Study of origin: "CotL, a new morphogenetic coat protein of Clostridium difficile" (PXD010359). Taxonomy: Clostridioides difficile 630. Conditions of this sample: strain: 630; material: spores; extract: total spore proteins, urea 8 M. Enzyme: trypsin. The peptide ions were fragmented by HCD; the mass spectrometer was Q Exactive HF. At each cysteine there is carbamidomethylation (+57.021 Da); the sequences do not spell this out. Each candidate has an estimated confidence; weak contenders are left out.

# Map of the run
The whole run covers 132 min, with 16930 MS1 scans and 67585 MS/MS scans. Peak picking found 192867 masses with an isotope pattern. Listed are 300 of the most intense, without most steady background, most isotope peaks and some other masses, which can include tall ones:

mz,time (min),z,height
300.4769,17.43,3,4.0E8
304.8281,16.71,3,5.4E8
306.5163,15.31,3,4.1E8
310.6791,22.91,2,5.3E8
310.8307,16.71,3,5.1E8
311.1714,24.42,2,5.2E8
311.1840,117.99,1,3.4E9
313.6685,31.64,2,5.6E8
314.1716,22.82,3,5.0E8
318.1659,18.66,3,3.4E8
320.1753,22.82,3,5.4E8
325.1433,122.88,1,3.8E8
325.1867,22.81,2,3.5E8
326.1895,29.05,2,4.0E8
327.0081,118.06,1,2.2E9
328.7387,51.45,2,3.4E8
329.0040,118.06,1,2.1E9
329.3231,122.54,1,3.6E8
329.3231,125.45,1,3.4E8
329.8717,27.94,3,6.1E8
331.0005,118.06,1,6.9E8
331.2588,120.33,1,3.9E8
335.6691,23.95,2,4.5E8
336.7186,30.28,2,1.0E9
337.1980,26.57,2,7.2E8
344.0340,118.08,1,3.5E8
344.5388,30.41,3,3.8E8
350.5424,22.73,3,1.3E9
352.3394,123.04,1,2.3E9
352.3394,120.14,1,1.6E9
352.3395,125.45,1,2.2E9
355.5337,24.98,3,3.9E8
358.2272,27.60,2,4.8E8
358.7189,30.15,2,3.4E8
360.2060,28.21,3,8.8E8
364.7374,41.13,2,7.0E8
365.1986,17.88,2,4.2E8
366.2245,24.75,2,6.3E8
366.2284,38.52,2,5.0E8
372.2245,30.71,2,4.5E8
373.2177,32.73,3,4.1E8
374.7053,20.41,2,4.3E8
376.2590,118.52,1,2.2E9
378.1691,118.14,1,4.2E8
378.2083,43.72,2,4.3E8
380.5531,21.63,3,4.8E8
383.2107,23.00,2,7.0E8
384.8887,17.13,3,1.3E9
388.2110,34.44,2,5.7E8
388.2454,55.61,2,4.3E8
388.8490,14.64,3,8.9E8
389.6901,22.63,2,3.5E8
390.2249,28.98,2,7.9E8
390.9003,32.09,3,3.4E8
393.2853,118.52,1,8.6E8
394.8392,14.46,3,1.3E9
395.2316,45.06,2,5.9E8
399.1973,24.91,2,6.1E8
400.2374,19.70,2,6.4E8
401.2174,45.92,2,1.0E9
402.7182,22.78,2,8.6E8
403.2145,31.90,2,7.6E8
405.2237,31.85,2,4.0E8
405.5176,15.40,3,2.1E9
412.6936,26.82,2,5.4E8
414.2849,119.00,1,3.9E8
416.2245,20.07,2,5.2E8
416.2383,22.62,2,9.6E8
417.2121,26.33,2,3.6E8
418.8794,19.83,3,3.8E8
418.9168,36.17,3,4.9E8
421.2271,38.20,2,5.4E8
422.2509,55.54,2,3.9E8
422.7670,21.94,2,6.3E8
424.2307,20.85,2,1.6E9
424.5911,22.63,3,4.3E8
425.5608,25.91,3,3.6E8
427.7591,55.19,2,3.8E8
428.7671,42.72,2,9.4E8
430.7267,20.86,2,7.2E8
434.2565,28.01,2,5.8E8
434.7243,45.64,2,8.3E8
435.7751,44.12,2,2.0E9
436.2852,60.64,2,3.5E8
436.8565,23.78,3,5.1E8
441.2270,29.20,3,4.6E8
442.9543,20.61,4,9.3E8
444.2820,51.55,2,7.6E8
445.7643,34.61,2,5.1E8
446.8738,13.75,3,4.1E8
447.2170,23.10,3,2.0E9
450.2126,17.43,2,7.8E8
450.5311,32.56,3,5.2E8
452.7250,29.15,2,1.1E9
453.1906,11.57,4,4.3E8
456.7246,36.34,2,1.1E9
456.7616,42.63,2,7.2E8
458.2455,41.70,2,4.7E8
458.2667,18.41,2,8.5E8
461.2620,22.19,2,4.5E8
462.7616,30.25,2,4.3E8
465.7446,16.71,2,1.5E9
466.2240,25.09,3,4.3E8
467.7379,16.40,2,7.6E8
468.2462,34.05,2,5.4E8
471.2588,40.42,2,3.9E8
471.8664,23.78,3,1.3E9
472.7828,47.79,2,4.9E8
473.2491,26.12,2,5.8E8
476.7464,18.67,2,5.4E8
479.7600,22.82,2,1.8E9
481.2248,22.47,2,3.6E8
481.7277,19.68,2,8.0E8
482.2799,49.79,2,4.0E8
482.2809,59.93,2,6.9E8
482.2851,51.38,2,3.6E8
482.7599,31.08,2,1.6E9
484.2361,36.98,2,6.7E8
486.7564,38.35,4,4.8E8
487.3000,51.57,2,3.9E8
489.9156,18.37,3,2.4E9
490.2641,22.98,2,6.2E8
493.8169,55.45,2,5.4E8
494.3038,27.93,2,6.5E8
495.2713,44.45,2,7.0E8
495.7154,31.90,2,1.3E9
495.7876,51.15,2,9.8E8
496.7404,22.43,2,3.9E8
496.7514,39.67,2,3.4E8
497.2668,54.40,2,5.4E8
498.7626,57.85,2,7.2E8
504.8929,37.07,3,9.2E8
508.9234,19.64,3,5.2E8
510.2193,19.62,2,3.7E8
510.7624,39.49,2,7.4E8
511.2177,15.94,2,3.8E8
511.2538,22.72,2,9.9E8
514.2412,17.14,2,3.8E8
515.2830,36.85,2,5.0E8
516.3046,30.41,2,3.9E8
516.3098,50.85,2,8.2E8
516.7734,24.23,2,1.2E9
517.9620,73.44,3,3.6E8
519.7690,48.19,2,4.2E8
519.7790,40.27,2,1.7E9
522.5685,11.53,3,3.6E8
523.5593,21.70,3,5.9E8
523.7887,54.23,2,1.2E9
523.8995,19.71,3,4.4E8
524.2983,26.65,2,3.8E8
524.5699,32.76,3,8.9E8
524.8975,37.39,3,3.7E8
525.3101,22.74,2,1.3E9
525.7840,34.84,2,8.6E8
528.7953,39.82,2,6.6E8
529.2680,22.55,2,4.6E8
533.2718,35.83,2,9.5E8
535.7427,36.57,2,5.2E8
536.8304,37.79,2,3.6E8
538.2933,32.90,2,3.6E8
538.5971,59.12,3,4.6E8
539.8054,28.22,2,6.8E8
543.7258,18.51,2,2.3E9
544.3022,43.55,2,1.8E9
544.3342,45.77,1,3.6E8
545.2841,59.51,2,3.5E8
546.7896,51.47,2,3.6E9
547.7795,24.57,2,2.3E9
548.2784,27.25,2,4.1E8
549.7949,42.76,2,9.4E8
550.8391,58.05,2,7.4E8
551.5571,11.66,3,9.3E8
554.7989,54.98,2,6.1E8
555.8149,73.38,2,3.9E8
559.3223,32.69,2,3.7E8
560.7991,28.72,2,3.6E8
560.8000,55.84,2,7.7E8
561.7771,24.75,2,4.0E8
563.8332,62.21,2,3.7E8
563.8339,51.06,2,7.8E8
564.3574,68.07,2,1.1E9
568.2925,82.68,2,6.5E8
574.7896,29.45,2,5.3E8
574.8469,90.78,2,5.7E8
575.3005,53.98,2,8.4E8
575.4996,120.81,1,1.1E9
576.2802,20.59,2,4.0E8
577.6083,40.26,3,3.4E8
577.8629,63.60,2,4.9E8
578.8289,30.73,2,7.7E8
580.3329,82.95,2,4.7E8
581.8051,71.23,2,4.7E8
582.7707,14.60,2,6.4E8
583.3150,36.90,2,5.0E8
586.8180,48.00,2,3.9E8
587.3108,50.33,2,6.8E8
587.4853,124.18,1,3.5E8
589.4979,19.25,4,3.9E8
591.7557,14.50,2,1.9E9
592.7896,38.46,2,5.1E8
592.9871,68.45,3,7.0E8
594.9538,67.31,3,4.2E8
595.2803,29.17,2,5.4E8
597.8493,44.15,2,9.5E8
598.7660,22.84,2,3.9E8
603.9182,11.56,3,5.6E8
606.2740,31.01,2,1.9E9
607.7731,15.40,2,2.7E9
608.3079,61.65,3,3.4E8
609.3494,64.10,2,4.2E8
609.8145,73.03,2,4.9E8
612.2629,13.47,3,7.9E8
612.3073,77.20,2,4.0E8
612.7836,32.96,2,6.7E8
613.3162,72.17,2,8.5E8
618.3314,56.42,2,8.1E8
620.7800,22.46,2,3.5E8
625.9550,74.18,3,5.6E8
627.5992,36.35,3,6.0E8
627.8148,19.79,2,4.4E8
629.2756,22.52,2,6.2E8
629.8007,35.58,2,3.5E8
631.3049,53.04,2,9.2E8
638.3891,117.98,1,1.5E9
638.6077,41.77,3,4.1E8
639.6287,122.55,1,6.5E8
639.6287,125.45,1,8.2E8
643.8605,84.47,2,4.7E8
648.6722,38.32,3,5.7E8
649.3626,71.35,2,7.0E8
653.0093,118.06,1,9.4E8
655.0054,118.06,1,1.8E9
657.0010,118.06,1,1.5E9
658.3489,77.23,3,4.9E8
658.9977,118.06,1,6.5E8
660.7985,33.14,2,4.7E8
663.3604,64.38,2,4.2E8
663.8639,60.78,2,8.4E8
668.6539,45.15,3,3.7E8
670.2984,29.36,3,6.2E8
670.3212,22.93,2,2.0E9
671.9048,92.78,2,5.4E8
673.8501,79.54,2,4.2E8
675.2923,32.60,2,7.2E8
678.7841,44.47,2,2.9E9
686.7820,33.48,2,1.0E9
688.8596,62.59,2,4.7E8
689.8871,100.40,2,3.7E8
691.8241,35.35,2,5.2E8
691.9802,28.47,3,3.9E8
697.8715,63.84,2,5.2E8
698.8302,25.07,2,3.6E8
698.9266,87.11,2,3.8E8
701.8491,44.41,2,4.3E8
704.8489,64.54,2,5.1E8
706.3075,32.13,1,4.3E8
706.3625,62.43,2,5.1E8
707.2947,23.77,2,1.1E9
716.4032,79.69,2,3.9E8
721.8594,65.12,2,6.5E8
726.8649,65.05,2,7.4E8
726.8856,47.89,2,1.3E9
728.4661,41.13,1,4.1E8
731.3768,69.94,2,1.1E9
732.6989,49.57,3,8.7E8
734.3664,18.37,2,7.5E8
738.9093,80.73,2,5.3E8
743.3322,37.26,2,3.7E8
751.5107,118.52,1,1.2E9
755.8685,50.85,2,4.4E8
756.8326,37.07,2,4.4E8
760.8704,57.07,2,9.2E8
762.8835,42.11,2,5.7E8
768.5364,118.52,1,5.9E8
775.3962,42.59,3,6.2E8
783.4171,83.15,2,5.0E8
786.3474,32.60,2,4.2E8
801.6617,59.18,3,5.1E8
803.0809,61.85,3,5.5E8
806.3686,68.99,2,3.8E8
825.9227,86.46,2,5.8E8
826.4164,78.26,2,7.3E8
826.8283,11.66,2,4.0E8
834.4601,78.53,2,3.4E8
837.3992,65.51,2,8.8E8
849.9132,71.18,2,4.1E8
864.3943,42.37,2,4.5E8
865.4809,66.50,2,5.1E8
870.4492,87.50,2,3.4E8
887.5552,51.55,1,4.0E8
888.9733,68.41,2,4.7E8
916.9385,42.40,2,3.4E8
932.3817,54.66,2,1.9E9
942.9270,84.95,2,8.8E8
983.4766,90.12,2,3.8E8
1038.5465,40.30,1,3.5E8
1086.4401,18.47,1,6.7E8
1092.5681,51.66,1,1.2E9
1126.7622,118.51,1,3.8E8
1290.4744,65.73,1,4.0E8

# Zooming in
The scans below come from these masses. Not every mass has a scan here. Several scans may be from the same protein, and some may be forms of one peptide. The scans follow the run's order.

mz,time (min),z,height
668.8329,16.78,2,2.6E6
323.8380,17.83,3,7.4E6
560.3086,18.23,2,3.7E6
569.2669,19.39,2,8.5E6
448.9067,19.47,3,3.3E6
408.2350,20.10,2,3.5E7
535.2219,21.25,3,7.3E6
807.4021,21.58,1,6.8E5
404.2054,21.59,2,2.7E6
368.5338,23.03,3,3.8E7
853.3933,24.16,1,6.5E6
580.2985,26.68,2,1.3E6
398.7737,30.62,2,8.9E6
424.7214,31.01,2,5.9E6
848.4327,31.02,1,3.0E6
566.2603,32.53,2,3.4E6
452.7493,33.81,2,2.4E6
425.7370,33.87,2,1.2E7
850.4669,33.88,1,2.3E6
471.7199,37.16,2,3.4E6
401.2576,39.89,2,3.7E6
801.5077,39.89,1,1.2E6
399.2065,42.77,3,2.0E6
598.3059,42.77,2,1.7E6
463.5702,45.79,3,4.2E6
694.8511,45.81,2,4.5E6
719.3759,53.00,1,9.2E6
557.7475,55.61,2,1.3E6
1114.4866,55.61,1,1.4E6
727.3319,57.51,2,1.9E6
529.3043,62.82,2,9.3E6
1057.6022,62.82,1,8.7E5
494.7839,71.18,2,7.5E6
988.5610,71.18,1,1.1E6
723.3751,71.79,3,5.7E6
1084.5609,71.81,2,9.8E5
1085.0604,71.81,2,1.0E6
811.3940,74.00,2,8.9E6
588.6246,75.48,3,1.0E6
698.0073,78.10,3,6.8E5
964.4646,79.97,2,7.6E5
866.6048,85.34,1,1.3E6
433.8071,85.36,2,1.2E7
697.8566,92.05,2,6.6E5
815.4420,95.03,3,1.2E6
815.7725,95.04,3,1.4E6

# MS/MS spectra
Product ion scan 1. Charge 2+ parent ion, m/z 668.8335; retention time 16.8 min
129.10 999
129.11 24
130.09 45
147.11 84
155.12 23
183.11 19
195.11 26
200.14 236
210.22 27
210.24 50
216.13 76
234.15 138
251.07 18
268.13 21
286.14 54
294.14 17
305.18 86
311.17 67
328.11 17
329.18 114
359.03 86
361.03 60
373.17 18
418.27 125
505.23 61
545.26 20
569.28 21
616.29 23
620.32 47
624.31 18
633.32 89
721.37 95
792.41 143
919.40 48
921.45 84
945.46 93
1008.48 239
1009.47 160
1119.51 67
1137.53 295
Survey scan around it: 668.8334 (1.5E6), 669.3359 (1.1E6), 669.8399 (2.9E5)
Assigned peaks:
mz,ion
147.11,y1 +K
234.15,y2 +S
305.18,y3 +A
418.27,y4 +L
620.32,y6 +SD
721.37,y7 +T
792.41,y8 +A
921.45,y9 +E
1008.48,y10 +S
1137.53,y11 +E
633.32,y12²⁺ +K
200.14,b2 +AK
329.18,b3 +E
545.26,b5 +SE
616.29,b6 +A
919.40,b9 +TSD
129.10,y1-H2O
130.09,y1-NH3
216.13,y2-H2O
1119.51,y11-H2O
624.31,y12-H2O²⁺
183.11,b2-NH3
311.17,b3-H2O
Match: AKESEATSDLASK, probability 99%

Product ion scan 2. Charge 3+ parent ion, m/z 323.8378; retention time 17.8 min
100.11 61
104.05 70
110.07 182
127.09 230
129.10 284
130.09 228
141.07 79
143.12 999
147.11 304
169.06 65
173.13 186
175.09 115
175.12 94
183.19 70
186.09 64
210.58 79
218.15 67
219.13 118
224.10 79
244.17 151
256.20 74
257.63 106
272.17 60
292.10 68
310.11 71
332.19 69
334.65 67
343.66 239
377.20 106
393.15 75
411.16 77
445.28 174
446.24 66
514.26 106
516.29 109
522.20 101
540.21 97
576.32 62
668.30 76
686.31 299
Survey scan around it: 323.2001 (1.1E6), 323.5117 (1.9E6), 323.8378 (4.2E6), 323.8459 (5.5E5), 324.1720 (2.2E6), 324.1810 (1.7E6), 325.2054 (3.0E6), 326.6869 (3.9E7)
Assigned peaks: none made
Match: unassigned

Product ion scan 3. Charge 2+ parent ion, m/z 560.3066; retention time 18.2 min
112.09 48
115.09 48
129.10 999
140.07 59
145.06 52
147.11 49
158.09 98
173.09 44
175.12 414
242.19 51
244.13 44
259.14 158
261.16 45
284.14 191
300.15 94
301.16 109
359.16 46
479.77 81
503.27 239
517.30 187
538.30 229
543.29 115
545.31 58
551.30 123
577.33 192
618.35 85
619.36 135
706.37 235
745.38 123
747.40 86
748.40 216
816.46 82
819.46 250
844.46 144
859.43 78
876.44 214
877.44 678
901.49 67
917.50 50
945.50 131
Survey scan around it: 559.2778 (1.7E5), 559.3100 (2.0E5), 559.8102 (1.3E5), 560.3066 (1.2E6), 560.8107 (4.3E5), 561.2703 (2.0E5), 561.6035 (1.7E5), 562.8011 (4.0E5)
Assigned peaks:
mz,ion
175.12,y1 +R
577.33,y5
706.37,y6 +E
819.46,y7 +I
145.06,b2 +SG
301.16,b3 +R
543.29,b5 +IE
745.38,b7 +TT
844.46,b8 +V
945.50,b9 +T
158.09,y1-NH3
259.14,y2-NH3
479.77,y8-NH3²⁺
284.14,b3-NH3
816.46,a8
917.50,a9
551.30,parent-H2O²⁺
112.09,imm(R-NH3)
Match: SGRIETTVTR, probability 90%

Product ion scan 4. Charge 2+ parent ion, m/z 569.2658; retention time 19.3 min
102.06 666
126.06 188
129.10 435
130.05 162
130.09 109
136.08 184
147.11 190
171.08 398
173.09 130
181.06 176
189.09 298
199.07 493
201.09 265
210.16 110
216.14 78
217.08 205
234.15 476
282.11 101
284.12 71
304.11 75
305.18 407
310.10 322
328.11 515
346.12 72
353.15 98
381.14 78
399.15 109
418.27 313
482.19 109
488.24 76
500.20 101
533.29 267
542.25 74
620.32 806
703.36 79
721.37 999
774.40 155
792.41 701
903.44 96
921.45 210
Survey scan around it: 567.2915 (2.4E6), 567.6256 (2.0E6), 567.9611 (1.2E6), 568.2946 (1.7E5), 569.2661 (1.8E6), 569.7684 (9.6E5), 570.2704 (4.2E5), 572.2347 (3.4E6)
Relative to scan 1, this peptide measures about 199.14 Da lighter. The peaks in common include that scan's y1, y2, y3, y4, y6, y7, y8 and y9. Shifted by that mass: scan 1's b5 to 346.12 (b3 here).
Assigned peaks:
mz,ion
147.11,y1 +K
234.15,y2 +S
305.18,y3 +A
418.27,y4 +L
533.29,y5 +D
620.32,y6 +S
721.37,y7 +T
792.41,y8 +A
921.45,y9 +E
217.08,b2 +ES
346.12,b3 +E
129.10,y1-H2O
130.09,y1-NH3
216.14,y2-H2O
703.36,y7-H2O
774.40,y8-H2O
903.44,y9-H2O
199.07,b2-H2O
328.11,b3-H2O
399.15,b4-H2O
500.20,b5-H2O
102.06,a1
189.09,a2
173.09,int. AT
201.09,int. EA
304.11,int. TSD
Match: ESEATSDLASK, probability 99%

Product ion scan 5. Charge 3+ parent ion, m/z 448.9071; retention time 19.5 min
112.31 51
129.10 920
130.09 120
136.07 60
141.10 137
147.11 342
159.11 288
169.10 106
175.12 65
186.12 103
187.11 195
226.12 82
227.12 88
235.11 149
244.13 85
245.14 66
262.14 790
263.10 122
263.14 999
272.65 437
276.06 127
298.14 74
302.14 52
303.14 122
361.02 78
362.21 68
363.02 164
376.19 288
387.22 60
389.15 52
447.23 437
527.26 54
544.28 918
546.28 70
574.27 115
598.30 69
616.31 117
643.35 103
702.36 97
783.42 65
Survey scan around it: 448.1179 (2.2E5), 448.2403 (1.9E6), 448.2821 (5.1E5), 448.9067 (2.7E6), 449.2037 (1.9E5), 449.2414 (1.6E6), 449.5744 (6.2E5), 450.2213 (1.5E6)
Assigned peaks:
mz,ion
175.12,y1 +R
376.19,y4 +GGS
447.23,y5 +A
544.28,y6 +P
272.65,y6²⁺
643.35,y7 +V
186.12,b2 +GK
574.27,b5 +DCL
702.36,b6 +K
527.26,y6-NH3
169.10,b2-NH3
783.42,b7-H2O
226.12,int. PAG
389.15,int. DCL
Match: GKDCLKVPAGGSR, probability 99%

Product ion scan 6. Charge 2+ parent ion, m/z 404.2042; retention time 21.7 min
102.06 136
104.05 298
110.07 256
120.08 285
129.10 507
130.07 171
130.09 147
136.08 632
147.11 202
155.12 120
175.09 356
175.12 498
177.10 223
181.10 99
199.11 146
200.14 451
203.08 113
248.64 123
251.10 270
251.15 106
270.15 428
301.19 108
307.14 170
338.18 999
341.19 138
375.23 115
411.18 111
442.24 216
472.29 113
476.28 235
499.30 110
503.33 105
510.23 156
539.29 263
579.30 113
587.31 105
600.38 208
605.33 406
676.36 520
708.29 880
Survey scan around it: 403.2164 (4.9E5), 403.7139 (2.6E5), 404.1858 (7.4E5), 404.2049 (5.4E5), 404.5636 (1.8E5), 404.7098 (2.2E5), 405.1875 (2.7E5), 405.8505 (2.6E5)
Assigned peaks:
mz,ion
175.12,y1 +R
375.23,y3 +SL
476.28,y4 +T
605.33,y5 +E
676.36,y6 +A
203.08,b2 +MA
587.31,y5-H2O
175.09,a2
102.06,imm(E)
104.05,imm(M)
Match: MAETSLR, probability 99%

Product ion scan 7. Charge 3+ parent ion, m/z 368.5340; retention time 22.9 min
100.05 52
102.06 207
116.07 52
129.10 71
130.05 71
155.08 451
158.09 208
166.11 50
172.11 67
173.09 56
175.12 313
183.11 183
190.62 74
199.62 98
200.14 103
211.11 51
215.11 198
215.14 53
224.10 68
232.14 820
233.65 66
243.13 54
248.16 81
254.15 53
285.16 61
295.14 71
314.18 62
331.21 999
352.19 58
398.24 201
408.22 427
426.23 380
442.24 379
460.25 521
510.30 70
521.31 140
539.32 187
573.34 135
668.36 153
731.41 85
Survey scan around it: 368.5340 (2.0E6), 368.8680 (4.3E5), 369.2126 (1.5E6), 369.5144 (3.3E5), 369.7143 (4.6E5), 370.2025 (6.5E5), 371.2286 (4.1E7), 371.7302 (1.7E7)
Assigned peaks: none made
Match: none found

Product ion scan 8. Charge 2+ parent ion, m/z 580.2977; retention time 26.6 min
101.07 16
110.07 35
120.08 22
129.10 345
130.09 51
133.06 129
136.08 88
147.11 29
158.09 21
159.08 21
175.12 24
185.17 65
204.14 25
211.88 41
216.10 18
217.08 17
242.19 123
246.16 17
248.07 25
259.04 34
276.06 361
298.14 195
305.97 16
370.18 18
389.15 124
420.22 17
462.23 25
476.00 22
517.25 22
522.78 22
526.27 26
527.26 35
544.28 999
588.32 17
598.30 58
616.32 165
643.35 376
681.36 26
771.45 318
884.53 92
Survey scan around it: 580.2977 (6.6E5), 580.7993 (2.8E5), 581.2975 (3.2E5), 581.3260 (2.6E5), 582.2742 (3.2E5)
Compared with scan 5, the neutral mass is about 185.12 Da lighter. Recurring here: that scan's y1, y6 and y7. Shifted by that mass: that scan's b5 to 389.15 (b3 here), b6 to 517.25 (b4 here).
Assigned peaks:
mz,ion
175.12,y1 +R
544.28,y6
643.35,y7 +V
771.45,y8 +K
884.53,y9 +L
522.78,y10²⁺ +C
276.06,b2 +DC
389.15,b3 +L
517.25,b4 +K
616.32,b5 +V
158.09,y1-NH3
526.27,y6-H2O
527.26,y6-NH3
598.30,b5-H2O
248.07,a2
588.32,a5
242.19,int. LK
Match: DCLKVPAGGSR, probability 99%

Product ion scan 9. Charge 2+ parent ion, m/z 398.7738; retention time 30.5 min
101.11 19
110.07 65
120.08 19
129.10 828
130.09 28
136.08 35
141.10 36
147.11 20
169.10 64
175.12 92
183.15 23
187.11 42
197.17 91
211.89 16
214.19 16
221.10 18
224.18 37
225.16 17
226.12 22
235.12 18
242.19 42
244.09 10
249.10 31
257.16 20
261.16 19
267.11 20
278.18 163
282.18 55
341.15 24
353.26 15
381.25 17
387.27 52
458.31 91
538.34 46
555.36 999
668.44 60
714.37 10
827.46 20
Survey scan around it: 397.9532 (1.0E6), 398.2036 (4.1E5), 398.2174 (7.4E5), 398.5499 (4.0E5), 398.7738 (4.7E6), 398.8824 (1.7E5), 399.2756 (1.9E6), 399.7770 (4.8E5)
Assigned peaks:
mz,ion
175.12,y1 +R
387.27,y3 +IV
458.31,y4 +A
555.36,y5 +P
278.18,y5²⁺
668.44,y6 +I
242.19,b2 +KI
257.16,y2-NH3
538.34,y5-NH3
224.18,b2-H2O
225.16,b2-NH3
101.11,a1
214.19,a2
141.10,int. PA-CO
169.10,int. PA
282.18,int. IPA
381.25,int. PAIV
Match: KIPAIVR, probability 99%

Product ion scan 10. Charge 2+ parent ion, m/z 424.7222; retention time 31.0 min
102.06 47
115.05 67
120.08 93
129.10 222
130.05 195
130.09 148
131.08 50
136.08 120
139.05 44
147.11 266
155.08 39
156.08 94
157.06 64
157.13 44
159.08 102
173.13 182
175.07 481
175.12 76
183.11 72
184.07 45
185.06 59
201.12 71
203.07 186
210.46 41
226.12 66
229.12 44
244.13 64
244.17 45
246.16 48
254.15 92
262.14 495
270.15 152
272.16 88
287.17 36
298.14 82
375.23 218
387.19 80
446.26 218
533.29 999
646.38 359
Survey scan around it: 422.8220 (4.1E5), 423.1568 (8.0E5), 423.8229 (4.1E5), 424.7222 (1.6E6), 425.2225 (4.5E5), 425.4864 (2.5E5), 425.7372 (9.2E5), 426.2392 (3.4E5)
Assigned peaks:
mz,ion
147.11,y1 +K
262.14,y2 +D
375.23,y3 +L
446.26,y4 +A
533.29,y5 +S
646.38,y6 +I
203.07,b2 +DS
129.10,y1-H2O
130.09,y1-NH3
244.13,y2-H2O
185.06,b2-H2O
298.14,b3-H2O
175.07,a2
131.08,int. SA-CO
159.08,int. SA
173.13,int. SI-CO
183.11,int. SI-H2O
201.12,int. SI
229.12,int. LD
254.15,int. ISA-H2O
272.16,int. ISA
387.19,int. SALD
Match: DSISALDK, probability 99%

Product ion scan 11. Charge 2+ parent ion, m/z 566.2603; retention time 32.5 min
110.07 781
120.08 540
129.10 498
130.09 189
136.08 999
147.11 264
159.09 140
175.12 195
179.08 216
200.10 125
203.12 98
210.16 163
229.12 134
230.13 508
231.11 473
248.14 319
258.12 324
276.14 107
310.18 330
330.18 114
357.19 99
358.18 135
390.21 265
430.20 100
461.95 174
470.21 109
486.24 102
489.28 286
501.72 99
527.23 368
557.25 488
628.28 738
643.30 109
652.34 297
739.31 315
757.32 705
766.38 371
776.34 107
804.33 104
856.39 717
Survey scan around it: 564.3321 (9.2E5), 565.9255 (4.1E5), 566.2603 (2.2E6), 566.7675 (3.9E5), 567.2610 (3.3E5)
Assigned peaks:
mz,ion
147.11,y1 +K
310.18,y2 +Y
470.21,y3 +C
527.23,y4 +G
628.28,y5 +T
757.32,y6 +E
856.39,y7 +V
276.14,b2 +QF
129.10,y1-H2O
130.09,y1-NH3
739.31,y6-H2O
258.12,b2-H2O
357.19,b3-H2O
358.18,b3-NH3
486.24,b4-H2O
804.33,b7-H2O
248.14,a2
557.25,parent-H2O²⁺
229.12,int. VE
120.08,imm(F)
136.08,imm(Y)
Match: QFVETGCYK, probability 99%

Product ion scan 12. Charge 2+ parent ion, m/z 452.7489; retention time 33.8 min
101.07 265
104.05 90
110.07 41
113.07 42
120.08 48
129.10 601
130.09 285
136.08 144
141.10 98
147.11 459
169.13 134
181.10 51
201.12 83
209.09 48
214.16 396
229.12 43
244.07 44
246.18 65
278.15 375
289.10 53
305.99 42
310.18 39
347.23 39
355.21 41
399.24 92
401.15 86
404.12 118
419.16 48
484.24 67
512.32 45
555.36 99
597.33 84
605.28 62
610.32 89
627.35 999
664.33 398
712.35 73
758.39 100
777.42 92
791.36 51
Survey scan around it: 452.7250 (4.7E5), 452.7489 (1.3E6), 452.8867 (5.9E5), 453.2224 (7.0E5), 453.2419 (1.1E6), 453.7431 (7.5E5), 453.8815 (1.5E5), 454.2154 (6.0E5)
Assigned peaks:
mz,ion
147.11,y1 +K
278.15,y2 +M
399.24,b3 +RLE
512.32,b4 +L
627.35,b5 +D
758.39,b6 +M
129.10,y1-H2O
130.09,y1-NH3
610.32,b5-NH3
201.12,int. LD-CO
229.12,int. LD
104.05,imm(M)
Match: RLELDMK, probability 70%

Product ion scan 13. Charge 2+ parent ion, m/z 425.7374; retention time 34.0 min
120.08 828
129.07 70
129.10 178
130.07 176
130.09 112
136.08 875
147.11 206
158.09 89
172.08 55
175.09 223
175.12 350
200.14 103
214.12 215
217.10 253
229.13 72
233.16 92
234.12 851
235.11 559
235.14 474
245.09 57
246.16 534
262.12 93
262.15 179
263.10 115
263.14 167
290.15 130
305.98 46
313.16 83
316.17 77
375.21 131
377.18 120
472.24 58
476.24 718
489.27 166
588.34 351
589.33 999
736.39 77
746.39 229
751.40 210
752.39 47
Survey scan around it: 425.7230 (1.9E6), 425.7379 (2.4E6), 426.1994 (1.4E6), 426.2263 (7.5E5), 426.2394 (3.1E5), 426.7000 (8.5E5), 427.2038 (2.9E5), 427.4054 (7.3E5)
Assigned peaks:
mz,ion
147.11,y1 +K
489.27,y4 +NID
588.34,y5 +V
751.40,y6 +Y
263.14,b2 +VY
589.33,b5 +VNI
129.10,y1-H2O
130.09,y1-NH3
472.24,y4-NH3
235.14,a2
214.12,int. VN
377.18,int. YVN
136.08,imm(Y)
Match: VYVNIDK, probability 98%

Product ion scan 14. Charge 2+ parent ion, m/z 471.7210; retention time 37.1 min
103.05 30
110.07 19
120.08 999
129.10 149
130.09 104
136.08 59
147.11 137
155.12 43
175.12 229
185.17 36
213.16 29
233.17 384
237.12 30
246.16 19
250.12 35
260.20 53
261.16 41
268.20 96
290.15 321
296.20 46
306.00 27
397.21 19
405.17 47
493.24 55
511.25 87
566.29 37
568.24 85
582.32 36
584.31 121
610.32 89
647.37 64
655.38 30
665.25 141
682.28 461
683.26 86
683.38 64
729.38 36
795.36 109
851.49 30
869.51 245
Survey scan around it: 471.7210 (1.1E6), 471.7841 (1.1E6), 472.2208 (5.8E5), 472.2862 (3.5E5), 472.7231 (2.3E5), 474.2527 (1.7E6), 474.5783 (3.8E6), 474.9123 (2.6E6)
Assigned peaks:
mz,ion
175.12,y1 +R
290.15,y2 +D
405.17,y3 +D
568.24,y4 +Y
682.28,y5 +N
795.36,y6 +L
261.16,b2 +FL
665.25,y5-NH3
233.17,a2
120.08,imm(F)
136.08,imm(Y)
Match: FLNYDDR, probability 98%

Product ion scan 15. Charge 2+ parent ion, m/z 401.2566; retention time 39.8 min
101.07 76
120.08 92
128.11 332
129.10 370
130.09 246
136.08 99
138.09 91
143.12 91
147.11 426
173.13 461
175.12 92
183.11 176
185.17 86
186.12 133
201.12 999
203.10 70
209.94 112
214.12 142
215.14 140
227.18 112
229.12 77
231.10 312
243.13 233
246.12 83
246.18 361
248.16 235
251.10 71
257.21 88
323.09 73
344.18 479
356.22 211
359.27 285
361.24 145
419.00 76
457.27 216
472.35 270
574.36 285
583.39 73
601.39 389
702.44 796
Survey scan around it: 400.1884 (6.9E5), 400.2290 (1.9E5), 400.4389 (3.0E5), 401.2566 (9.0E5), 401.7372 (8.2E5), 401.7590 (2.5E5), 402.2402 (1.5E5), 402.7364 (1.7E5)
Assigned peaks:
mz,ion
147.11,y1 +K
246.18,y2 +V
359.27,y3 +L
472.35,y4 +I
601.39,y5 +E
702.44,y6 +T
201.12,b2 +VT
129.10,y1-H2O
130.09,y1-NH3
583.39,y5-H2O
183.11,b2-H2O
173.13,a2
203.10,int. TE-CO
215.14,int. EI-CO
227.18,int. IL
231.10,int. TE
243.13,int. EI
344.18,int. TEI
356.22,int. EIL
457.27,int. TEIL
Match: VTEILVK, probability 99%

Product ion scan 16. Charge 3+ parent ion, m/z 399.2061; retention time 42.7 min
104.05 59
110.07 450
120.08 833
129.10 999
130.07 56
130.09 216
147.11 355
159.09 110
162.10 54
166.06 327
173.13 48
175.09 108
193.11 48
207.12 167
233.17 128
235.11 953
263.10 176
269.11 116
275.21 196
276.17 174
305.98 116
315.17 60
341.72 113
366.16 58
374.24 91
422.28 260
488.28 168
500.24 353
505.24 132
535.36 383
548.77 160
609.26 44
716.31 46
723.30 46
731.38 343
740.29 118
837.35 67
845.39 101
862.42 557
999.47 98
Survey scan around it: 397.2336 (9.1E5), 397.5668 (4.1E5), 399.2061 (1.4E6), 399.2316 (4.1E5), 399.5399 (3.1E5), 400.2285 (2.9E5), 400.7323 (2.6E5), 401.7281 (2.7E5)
Assigned peaks:
mz,ion
147.11,y1 +K
374.24,y3 +NL
488.28,y4 +N
731.38,y6 +GW
862.42,y7 +M
500.24,y8²⁺ +H
548.77,y9²⁺ +P
129.10,y1-H2O
130.09,y1-NH3
366.16,int. PHM
609.26,int. PHMGW
723.30,int. PHMGWN
104.05,imm(M)
110.07,imm(H)
159.09,imm(W)
Match: VPHMGWNNLK, probability 99%

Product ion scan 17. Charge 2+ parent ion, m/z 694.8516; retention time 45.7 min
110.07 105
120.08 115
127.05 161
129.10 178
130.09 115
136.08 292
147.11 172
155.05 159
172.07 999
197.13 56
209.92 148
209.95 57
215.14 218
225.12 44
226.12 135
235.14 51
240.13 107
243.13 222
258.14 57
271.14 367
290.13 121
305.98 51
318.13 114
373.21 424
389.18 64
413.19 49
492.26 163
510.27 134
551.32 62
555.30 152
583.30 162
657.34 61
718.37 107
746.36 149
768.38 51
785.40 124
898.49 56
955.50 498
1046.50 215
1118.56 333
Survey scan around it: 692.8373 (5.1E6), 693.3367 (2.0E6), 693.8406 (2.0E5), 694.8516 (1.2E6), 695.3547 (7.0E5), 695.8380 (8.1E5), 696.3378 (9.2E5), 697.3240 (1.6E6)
Assigned peaks:
mz,ion
147.11,y1 +K
373.21,y3 +PE
510.27,y4 +H
657.34,y5 +F
785.40,y6 +Q
898.49,y7 +I
955.50,y8 +G
1118.56,y9 +Y
172.07,b2 +GN
271.14,b3 +V
129.10,y1-H2O
130.09,y1-NH3
258.14,y2-H2O
492.26,y4-H2O
768.38,y6-NH3
155.05,b2-NH3
413.19,int. QFH
110.07,imm(H)
120.08,imm(F)
136.08,imm(Y)
Match: GNVYGIQFHPEK, probability 99%

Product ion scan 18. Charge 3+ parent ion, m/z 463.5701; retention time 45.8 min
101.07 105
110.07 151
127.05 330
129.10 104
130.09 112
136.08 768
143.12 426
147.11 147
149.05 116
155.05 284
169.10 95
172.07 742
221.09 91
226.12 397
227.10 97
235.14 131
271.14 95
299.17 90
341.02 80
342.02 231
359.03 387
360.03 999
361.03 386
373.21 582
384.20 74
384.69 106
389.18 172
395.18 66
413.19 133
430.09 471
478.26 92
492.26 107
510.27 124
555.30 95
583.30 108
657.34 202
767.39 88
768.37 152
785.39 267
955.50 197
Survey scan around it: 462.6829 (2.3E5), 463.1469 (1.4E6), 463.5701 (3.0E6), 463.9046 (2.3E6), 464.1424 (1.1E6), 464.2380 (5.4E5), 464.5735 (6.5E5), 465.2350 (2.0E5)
The same neutral mass as scan 17, in a different charge state and at about the same time. The peaks in common include that scan's b2, b3, y1, y3, y4, y5, y6 and y8.
Assigned peaks:
mz,ion
147.11,y1 +K
373.21,y3 +PE
510.27,y4 +H
657.34,y5 +F
785.39,y6 +Q
955.50,y8 +GI
478.26,y8²⁺
172.07,b2 +GN
271.14,b3 +V
129.10,y1-H2O
130.09,y1-NH3
492.26,y4-H2O
767.39,y6-H2O
768.37,y6-NH3
384.20,y6-H2O²⁺
384.69,y6-NH3²⁺
155.05,b2-NH3
221.09,int. YG
227.10,int. PE
299.17,int. GIQ
413.19,int. QFH
101.07,imm(Q)
110.07,imm(H)
136.08,imm(Y)
Match: GNVYGIQFHPEK, probability 99%

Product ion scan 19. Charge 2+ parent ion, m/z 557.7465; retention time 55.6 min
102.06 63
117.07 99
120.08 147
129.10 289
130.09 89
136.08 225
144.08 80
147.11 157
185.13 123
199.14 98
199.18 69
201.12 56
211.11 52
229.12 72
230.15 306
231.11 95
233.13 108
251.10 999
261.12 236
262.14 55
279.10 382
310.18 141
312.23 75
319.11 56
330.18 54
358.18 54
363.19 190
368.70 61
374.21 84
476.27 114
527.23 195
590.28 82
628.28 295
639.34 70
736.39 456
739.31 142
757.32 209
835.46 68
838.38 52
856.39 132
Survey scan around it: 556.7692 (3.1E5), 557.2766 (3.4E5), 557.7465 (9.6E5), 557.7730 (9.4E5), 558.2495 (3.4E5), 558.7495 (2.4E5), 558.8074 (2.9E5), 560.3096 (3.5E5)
Compared with scan 11, this peptide measures about 17.03 Da lighter. Shared peaks include scan 11's y1, y2, y4, y5, y6 and y7.
Assigned peaks:
mz,ion
147.11,y1 +K
310.18,y2 +Y
527.23,y4 +GC
628.28,y5 +T
757.32,y6 +E
856.39,y7 +V
358.18,b3 +(pyro)-QFV
129.10,y1-H2O
130.09,y1-NH3
739.31,y6-H2O
838.38,y7-H2O
231.11,a2
330.18,a3
319.11,int. TGC
102.06,imm(E)
120.08,imm(F)
136.08,imm(Y)
Match: (pyro)-QFVETGCYK, probability 99%

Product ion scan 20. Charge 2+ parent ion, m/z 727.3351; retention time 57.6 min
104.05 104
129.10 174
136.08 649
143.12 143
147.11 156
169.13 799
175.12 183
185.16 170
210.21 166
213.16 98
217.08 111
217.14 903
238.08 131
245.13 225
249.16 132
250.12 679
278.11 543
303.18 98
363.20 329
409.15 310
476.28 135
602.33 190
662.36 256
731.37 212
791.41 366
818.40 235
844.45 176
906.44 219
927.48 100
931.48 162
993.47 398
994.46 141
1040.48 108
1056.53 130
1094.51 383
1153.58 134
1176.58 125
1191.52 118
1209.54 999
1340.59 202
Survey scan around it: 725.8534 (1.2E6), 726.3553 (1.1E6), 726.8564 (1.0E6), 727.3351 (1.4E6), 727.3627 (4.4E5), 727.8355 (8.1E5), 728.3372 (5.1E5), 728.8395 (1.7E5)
Assigned peaks:
mz,ion
175.12,y1 +R
363.20,y3 +ST
476.28,y4 +I
662.36,y5 +W
791.41,y6 +E
906.44,y7 +D
993.47,y8 +S
1094.51,y9 +T
1209.54,y10 +D
1340.59,y11 +M
245.13,b2 +IM
1191.52,y10-H2O
217.14,a2
217.08,int. DT
104.05,imm(M)
Match: IMDTSDEWISTR, probability 99%

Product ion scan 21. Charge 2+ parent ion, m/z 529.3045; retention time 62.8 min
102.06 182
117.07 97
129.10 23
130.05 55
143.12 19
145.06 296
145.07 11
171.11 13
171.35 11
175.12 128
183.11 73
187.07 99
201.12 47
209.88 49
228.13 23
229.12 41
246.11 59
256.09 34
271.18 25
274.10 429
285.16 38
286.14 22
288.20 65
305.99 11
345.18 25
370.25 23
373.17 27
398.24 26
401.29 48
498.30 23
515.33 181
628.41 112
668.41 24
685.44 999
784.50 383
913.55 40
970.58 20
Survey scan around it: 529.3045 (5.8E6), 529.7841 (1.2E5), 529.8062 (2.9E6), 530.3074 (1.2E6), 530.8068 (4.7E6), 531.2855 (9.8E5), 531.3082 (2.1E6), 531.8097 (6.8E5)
Assigned peaks:
mz,ion
175.12,y1 +R
288.20,y2 +L
401.29,y3 +I
515.33,y4 +N
628.41,y5 +L
685.44,y6 +G
784.50,y7 +V
913.55,y8 +E
970.58,y9 +G
145.06,b2 +SG
274.10,b3 +E
373.17,b4 +V
271.18,y2-NH3
498.30,y4-NH3
668.41,y6-NH3
256.09,b3-H2O
117.07,a2
246.11,a3
345.18,a4
143.12,int. GL-CO
171.11,int. GL
187.07,int. GE
201.12,int. EV-CO
228.13,int. LN
229.12,int. EV
285.16,int. GLN
286.14,int. GEV
398.24,int. GLNI
102.06,imm(E)
Match: SGEVGLNILR, probability 99%

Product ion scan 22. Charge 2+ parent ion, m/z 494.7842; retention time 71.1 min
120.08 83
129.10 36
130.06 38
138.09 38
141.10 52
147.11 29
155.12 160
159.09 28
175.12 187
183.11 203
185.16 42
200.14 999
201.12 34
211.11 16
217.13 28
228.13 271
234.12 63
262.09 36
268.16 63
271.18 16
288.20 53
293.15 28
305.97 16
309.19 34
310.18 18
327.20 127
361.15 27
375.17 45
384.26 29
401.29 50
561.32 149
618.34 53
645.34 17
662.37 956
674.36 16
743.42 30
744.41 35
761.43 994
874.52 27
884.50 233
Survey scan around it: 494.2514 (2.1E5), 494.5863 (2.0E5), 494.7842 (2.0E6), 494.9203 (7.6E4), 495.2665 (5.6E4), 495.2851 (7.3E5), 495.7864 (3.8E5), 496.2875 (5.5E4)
Assigned peaks:
mz,ion
175.12,y1 +R
288.20,y2 +L
401.29,y3 +L
561.32,y4 +C
662.37,y5 +T
761.43,y6 +V
874.52,y7 +L
228.13,b2 +NL
327.20,b3 +V
271.18,y2-NH3
384.26,y3-NH3
645.34,y5-NH3
743.42,y6-H2O
744.41,y6-NH3
211.11,b2-NH3
309.19,b3-H2O
310.18,b3-NH3
200.14,a2
183.11,int. VT-H2O
201.12,int. VT
262.09,int. TC
361.15,int. VTC
375.17,int. TCL
Match: NLVTCLLR, probability 99%

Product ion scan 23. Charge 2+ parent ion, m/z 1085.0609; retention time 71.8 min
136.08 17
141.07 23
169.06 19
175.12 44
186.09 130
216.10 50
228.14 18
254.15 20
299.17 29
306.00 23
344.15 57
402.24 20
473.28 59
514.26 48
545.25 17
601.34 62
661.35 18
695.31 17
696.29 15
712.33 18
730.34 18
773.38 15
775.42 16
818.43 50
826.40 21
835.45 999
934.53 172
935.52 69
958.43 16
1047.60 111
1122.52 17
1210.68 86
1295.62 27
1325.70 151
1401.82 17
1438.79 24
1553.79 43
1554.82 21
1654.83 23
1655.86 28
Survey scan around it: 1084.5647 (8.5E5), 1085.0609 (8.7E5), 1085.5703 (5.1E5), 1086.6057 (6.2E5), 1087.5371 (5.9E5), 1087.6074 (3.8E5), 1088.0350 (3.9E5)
Assigned peaks:
mz,ion
175.12,y1 +R
402.24,y3 +NI
473.28,y4 +A
601.34,y5 +Q
835.45,y7 +PH
934.53,y8 +V
1047.60,y9 +L
1210.68,y10 +Y
1325.70,y11 +D
1438.79,y12 +I
186.09,b2 +AN
299.17,b3 +L
514.26,b5 +NT
730.34,b7 +TD
818.43,y7-NH3
169.06,b2-NH3
712.33,b7-H2O
826.40,b8-NH3
216.10,int. NT
228.14,int. NL
344.15,int. DID
661.35,int. PHQANI
136.08,imm(Y)
Match: ANLNTTDIDYLVPHQANIR selected as M+1, probability 99%

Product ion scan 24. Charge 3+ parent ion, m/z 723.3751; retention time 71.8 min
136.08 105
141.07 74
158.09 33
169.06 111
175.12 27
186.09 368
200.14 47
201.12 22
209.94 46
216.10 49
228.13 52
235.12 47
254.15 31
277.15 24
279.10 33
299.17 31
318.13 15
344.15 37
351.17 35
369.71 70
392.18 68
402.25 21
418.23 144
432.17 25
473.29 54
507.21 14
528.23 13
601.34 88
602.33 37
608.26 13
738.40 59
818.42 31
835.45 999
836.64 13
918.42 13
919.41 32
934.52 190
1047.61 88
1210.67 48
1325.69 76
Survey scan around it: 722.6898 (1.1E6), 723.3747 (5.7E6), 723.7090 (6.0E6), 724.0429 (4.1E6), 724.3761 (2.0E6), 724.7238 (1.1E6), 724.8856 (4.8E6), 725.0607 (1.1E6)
Assigned peaks:
mz,ion
175.12,y1 +R
402.25,y3 +NI
473.29,y4 +A
601.34,y5 +Q
738.40,y6 +H
369.71,y6²⁺
835.45,y7 +P
418.23,y7²⁺
934.52,y8 +V
1047.61,y9 +L
1210.67,y10 +Y
1325.69,y11 +D
186.09,b2 +AN
299.17,b3 +L
818.42,y7-NH3
169.06,b2-NH3
158.09,a2
200.14,int. NL-CO
216.10,int. NT
228.13,int. NL
235.12,int. PH
277.15,int. YL
279.10,int. DY
318.13,int. TTD
344.15,int. DID
392.18,int. IDY
432.17,int. NTTD
507.21,int. DIDY
136.08,imm(Y)
Match: ANLNTTDIDYLVPHQANIR, probability 99%

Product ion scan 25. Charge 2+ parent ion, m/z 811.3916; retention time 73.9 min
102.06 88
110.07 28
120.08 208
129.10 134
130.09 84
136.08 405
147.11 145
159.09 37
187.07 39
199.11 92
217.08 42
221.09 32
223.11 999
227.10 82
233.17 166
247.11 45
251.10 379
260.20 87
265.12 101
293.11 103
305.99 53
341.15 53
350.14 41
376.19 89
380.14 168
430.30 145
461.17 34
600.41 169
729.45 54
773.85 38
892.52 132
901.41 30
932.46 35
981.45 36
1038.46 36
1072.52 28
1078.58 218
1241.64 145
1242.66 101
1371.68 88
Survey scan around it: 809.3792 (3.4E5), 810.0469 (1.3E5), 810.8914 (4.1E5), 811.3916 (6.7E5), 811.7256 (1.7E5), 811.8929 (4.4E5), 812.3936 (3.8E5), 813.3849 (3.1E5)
Assigned peaks:
mz,ion
147.11,y1 +K
260.20,y2 +I
430.30,y4 +GL
600.41,y6 +GL
729.45,y7 +E
892.52,y8 +Y
1078.58,y10 +GE
1241.64,y11 +Y
251.10,b2 +SY
380.14,b3 +E
129.10,y1-H2O
130.09,y1-NH3
223.11,a2
187.07,int. GE
221.09,int. YG
265.12,int. YE-CO
293.11,int. YE
350.14,int. EYG
102.06,imm(E)
136.08,imm(Y)
Match: SYEYGEYEGLGLIK selected as M+1, probability 99%

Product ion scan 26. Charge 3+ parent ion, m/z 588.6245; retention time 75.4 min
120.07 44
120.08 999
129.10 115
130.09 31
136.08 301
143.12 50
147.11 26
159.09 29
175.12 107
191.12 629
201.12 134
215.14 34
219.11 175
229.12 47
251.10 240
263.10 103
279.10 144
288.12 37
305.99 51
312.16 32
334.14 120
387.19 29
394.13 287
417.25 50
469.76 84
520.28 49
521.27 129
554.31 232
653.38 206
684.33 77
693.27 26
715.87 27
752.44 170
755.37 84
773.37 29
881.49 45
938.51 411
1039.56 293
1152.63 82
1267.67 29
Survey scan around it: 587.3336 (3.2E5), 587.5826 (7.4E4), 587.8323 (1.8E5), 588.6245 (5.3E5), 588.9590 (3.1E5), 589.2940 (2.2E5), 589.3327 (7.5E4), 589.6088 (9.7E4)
Assigned peaks:
mz,ion
175.12,y1 +R
417.25,y3 +LE
554.31,y4 +H
653.38,y5 +V
752.44,y6 +V
881.49,y7 +E
938.51,y8 +G
469.76,y8²⁺
1039.56,y9 +T
520.28,y9²⁺
1152.63,y10 +L
1267.67,y11 +D
715.87,y12²⁺ +Y
219.11,b2 +AF
334.14,b3 +D
191.12,a2
201.12,int. DL-CO
215.14,int. LT
229.12,int. DL
251.10,int. DY-CO
263.10,int. FD
279.10,int. DY
288.12,int. TGE
387.19,int. DLTG
394.13,int. DYD
120.08,imm(F)
136.08,imm(Y)
Match: AFDYDLTGEVVHLER, probability 99%

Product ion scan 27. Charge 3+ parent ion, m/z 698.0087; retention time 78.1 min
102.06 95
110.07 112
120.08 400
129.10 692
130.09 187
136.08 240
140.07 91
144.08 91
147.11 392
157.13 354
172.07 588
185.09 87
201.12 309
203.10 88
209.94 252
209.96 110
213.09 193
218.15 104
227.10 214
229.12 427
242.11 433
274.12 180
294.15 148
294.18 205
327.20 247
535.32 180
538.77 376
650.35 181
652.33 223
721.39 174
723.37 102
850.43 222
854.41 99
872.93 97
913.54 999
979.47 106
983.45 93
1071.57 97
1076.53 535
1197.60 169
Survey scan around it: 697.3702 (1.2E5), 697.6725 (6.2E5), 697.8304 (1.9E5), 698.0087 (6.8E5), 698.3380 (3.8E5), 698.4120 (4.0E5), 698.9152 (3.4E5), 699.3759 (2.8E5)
Assigned peaks:
mz,ion
147.11,y1 +K
294.18,y2 +F
652.33,y6
723.37,y7 +A
854.41,y8 +M
983.45,y9 +E
1197.60,y11 +TI
129.10,y1-H2O
130.09,y1-NH3
872.93,y16-NH3²⁺
213.09,b2-H2O
102.06,a1
203.10,a2
110.07,imm(H)
120.08,imm(F)
Match: ETVEANLHTIEMAGSDVFK selected as M+1, probability 90%

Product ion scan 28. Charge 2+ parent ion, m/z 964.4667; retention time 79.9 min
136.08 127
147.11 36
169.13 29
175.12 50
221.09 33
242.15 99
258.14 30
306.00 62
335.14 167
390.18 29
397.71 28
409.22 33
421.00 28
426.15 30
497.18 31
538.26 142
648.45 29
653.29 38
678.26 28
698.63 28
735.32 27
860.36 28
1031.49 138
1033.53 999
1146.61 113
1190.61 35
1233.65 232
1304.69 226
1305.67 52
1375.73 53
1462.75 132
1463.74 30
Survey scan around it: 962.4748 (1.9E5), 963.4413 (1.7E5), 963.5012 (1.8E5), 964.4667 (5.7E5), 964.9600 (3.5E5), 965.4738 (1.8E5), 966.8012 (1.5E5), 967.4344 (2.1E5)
Assigned peaks:
mz,ion
175.12,y1 +R
409.22,y3 +AY
538.26,y4 +E
653.29,y5 +D
1033.53,y9
1146.61,y10 +I
1233.65,y11 +S
1304.69,y12 +A
1375.73,y13 +A
1462.75,y14 +S
221.09,b2 +YG
335.14,b3 +N
678.26,b7-NH3
136.08,imm(Y)
Match: YGNMSAASIPVALDEAYR, probability 99%

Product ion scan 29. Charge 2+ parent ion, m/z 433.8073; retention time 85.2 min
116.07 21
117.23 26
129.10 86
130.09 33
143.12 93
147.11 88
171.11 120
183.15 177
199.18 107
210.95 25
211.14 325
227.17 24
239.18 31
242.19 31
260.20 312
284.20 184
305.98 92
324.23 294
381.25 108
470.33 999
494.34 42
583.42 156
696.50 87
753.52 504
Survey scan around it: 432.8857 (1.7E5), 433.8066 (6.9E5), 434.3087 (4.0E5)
Assigned peaks:
mz,ion
147.11,y1 +K
260.20,y2 +I
470.33,y4 +PI
583.42,y5 +I
696.50,y6 +L
753.52,y7 +G
171.11,b2 +LG
284.20,b3 +L
494.34,b5 +IP
129.10,y1-H2O
130.09,y1-NH3
242.19,y2-H2O
143.12,a2
183.15,int. IP-CO
199.18,int. LI-CO
211.14,int. IP
227.17,int. LI
324.23,int. LIP
381.25,int. GLIP
Match: LGLIPIIK, probability 99%

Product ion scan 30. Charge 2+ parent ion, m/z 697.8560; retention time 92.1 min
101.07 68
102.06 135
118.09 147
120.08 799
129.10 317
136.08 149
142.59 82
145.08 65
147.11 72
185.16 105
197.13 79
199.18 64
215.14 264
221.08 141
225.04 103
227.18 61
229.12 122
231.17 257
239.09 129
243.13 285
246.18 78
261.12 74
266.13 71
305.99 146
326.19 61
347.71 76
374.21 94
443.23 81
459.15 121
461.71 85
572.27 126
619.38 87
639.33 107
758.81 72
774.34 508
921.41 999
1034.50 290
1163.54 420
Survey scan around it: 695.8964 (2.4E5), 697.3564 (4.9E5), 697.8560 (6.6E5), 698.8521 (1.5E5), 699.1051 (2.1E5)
Assigned peaks:
mz,ion
118.09,y1 +V
231.17,y2 +L
443.23,b5
572.27,b6 +E
774.34,b8 +MA
921.41,b9 +F
1034.50,b10 +I
1163.54,b11 +E
215.14,int. IE-CO
243.13,int. IE
102.06,imm(E)
120.08,imm(F)
Match: KGDAAEMAFIELV selected as M+1, probability 99%

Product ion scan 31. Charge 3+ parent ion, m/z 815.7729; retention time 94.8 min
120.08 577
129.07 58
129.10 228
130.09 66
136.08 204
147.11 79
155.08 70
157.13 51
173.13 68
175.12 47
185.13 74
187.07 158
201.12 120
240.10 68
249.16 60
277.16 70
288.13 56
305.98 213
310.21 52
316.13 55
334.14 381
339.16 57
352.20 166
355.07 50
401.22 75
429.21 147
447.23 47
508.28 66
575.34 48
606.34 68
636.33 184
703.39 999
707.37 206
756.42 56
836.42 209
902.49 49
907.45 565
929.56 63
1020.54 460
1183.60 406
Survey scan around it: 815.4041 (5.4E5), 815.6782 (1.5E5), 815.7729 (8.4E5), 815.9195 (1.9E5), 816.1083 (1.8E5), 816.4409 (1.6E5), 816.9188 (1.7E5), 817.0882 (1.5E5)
Assigned peaks:
mz,ion
175.12,y1 +R
606.34,y6
703.39,y7 +P
352.20,y7²⁺
929.56,y9 +IL
201.12,b2 +IS
1183.60,b11-NH3
173.13,a2
120.08,imm(F)
Match: ISSDIDEIKQADSLILPGVGAFR selected as M+1, probability 60%

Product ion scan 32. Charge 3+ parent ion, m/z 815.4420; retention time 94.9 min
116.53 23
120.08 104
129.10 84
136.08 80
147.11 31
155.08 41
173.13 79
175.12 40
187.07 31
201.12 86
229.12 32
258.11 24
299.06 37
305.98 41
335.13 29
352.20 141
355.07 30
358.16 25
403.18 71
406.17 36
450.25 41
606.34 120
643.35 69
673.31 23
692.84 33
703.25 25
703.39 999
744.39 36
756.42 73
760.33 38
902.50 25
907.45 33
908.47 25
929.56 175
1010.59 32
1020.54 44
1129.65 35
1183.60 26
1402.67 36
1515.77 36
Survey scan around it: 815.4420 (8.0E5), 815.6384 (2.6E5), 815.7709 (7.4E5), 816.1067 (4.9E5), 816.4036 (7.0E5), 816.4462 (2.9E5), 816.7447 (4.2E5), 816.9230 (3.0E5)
Assigned peaks:
mz,ion
175.12,y1 +R
450.25,y4 +GAF
606.34,y6 +GV
703.39,y7 +P
352.20,y7²⁺
929.56,y9 +IL
201.12,b2 +IS
403.18,b4 +SD
760.33,b7 +IDE
1402.67,b13
1515.77,b14 +L
692.84,b13-H2O²⁺
173.13,a2
155.08,int. PG
187.07,int. AD
229.12,int. DI
120.08,imm(F)
Match: ISSDIDEIKQADSLILPGVGAFR, probability 90%

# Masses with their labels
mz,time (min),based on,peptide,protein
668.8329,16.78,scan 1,AKESEATSDLASK,fabH
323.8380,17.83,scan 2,no label,-
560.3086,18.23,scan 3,SGRIETTVTR,rplQ
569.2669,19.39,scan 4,ESEATSDLASK,fabH
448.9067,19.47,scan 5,GKDCLKVPAGGSR,fabH
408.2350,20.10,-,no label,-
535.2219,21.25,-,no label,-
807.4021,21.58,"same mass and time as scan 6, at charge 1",MAETSLR,fabH
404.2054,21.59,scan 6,MAETSLR,fabH
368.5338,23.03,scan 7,no label,-
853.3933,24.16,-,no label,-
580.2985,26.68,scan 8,DCLKVPAGGSR,fabH
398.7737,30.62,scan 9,KIPAIVR,hisH
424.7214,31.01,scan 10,DSISALDK,hisH
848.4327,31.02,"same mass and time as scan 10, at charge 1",DSISALDK,hisH
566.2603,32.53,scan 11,QFVETGCYK,fabH
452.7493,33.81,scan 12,RLELDMK (uncertain),"fabH, if the peptide is right"
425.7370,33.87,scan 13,VYVNIDK,fabH
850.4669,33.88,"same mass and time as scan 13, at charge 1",VYVNIDK,fabH
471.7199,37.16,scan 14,FLNYDDR,fabH
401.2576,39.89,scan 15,VTEILVK,Uncharacterized protein (Q186T4)
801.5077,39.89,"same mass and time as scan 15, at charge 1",VTEILVK,Uncharacterized protein (Q186T4)
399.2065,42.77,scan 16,VPHMGWNNLK,hisH
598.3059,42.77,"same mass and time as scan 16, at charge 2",VPHMGWNNLK,hisH
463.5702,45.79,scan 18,GNVYGIQFHPEK,hisH
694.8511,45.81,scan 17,GNVYGIQFHPEK,hisH
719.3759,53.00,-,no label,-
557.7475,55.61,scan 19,(pyro)-QFVETGCYK,fabH
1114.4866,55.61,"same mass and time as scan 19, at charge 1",(pyro)-QFVETGCYK,fabH
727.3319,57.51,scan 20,IMDTSDEWISTR,fabH
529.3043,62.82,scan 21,SGEVGLNILR,hisH
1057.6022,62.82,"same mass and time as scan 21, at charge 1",SGEVGLNILR,hisH
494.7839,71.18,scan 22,NLVTCLLR,rplQ
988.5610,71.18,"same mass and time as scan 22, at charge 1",NLVTCLLR,rplQ
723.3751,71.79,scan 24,ANLNTTDIDYLVPHQANIR,fabH
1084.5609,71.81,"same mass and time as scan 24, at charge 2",ANLNTTDIDYLVPHQANIR,fabH
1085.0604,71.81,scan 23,ANLNTTDIDYLVPHQANIR selected as M+1,fabH
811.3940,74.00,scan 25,SYEYGEYEGLGLIK selected as M+1,hisH
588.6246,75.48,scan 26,AFDYDLTGEVVHLER,Uncharacterized protein (Q186T4)
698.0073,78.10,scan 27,ETVEANLHTIEMAGSDVFK selected as M+1,fabH
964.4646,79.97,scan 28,YGNMSAASIPVALDEAYR,fabH
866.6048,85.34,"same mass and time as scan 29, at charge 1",LGLIPIIK,hisH
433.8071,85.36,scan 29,LGLIPIIK,hisH
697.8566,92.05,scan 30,KGDAAEMAFIELV selected as M+1,rplQ
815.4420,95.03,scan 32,ISSDIDEIKQADSLILPGVGAFR,hisH
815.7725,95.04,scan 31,ISSDIDEIKQADSLILPGVGAFR selected as M+1 (uncertain),"hisH, if the peptide is right"

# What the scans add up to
- Scans 1, 4, 5, 6, 8, 11, 13, 14, 19, 20, 23, 24, 27 and 28: 12 peptides of Beta-ketoacyl-[acyl-carrier-protein] synthase III (fabH, Q18B40). These scans cover residues 27-38, 47-59, 126-134, 147-153, 187-199, 205-223, 229-235, 240-258 and 274-298 of its 328 residues. Scan 12 may belong here too.
- Scans 3, 22 and 30: 3 peptides of Large ribosomal subunit protein bL17 (rplQ, Q18CI8). These scans cover residues 20-37 and 101-113 of its 113 residues.
- Scans 9, 10, 16, 17, 18, 21, 25, 29 and 32: 8 peptides of Imidazole glycerol phosphate synthase subunit HisH (hisH, Q18C72). These scans cover residues 28-66, 89-102, 114-123, 165-171 and 173-194 of its 201 residues. Scan 31 may belong here too.
- Scans 15 and 26: 2 peptides of Uncharacterized protein (CD630_17260, Q186T4). These scans cover residues 60-81 of its 93 residues.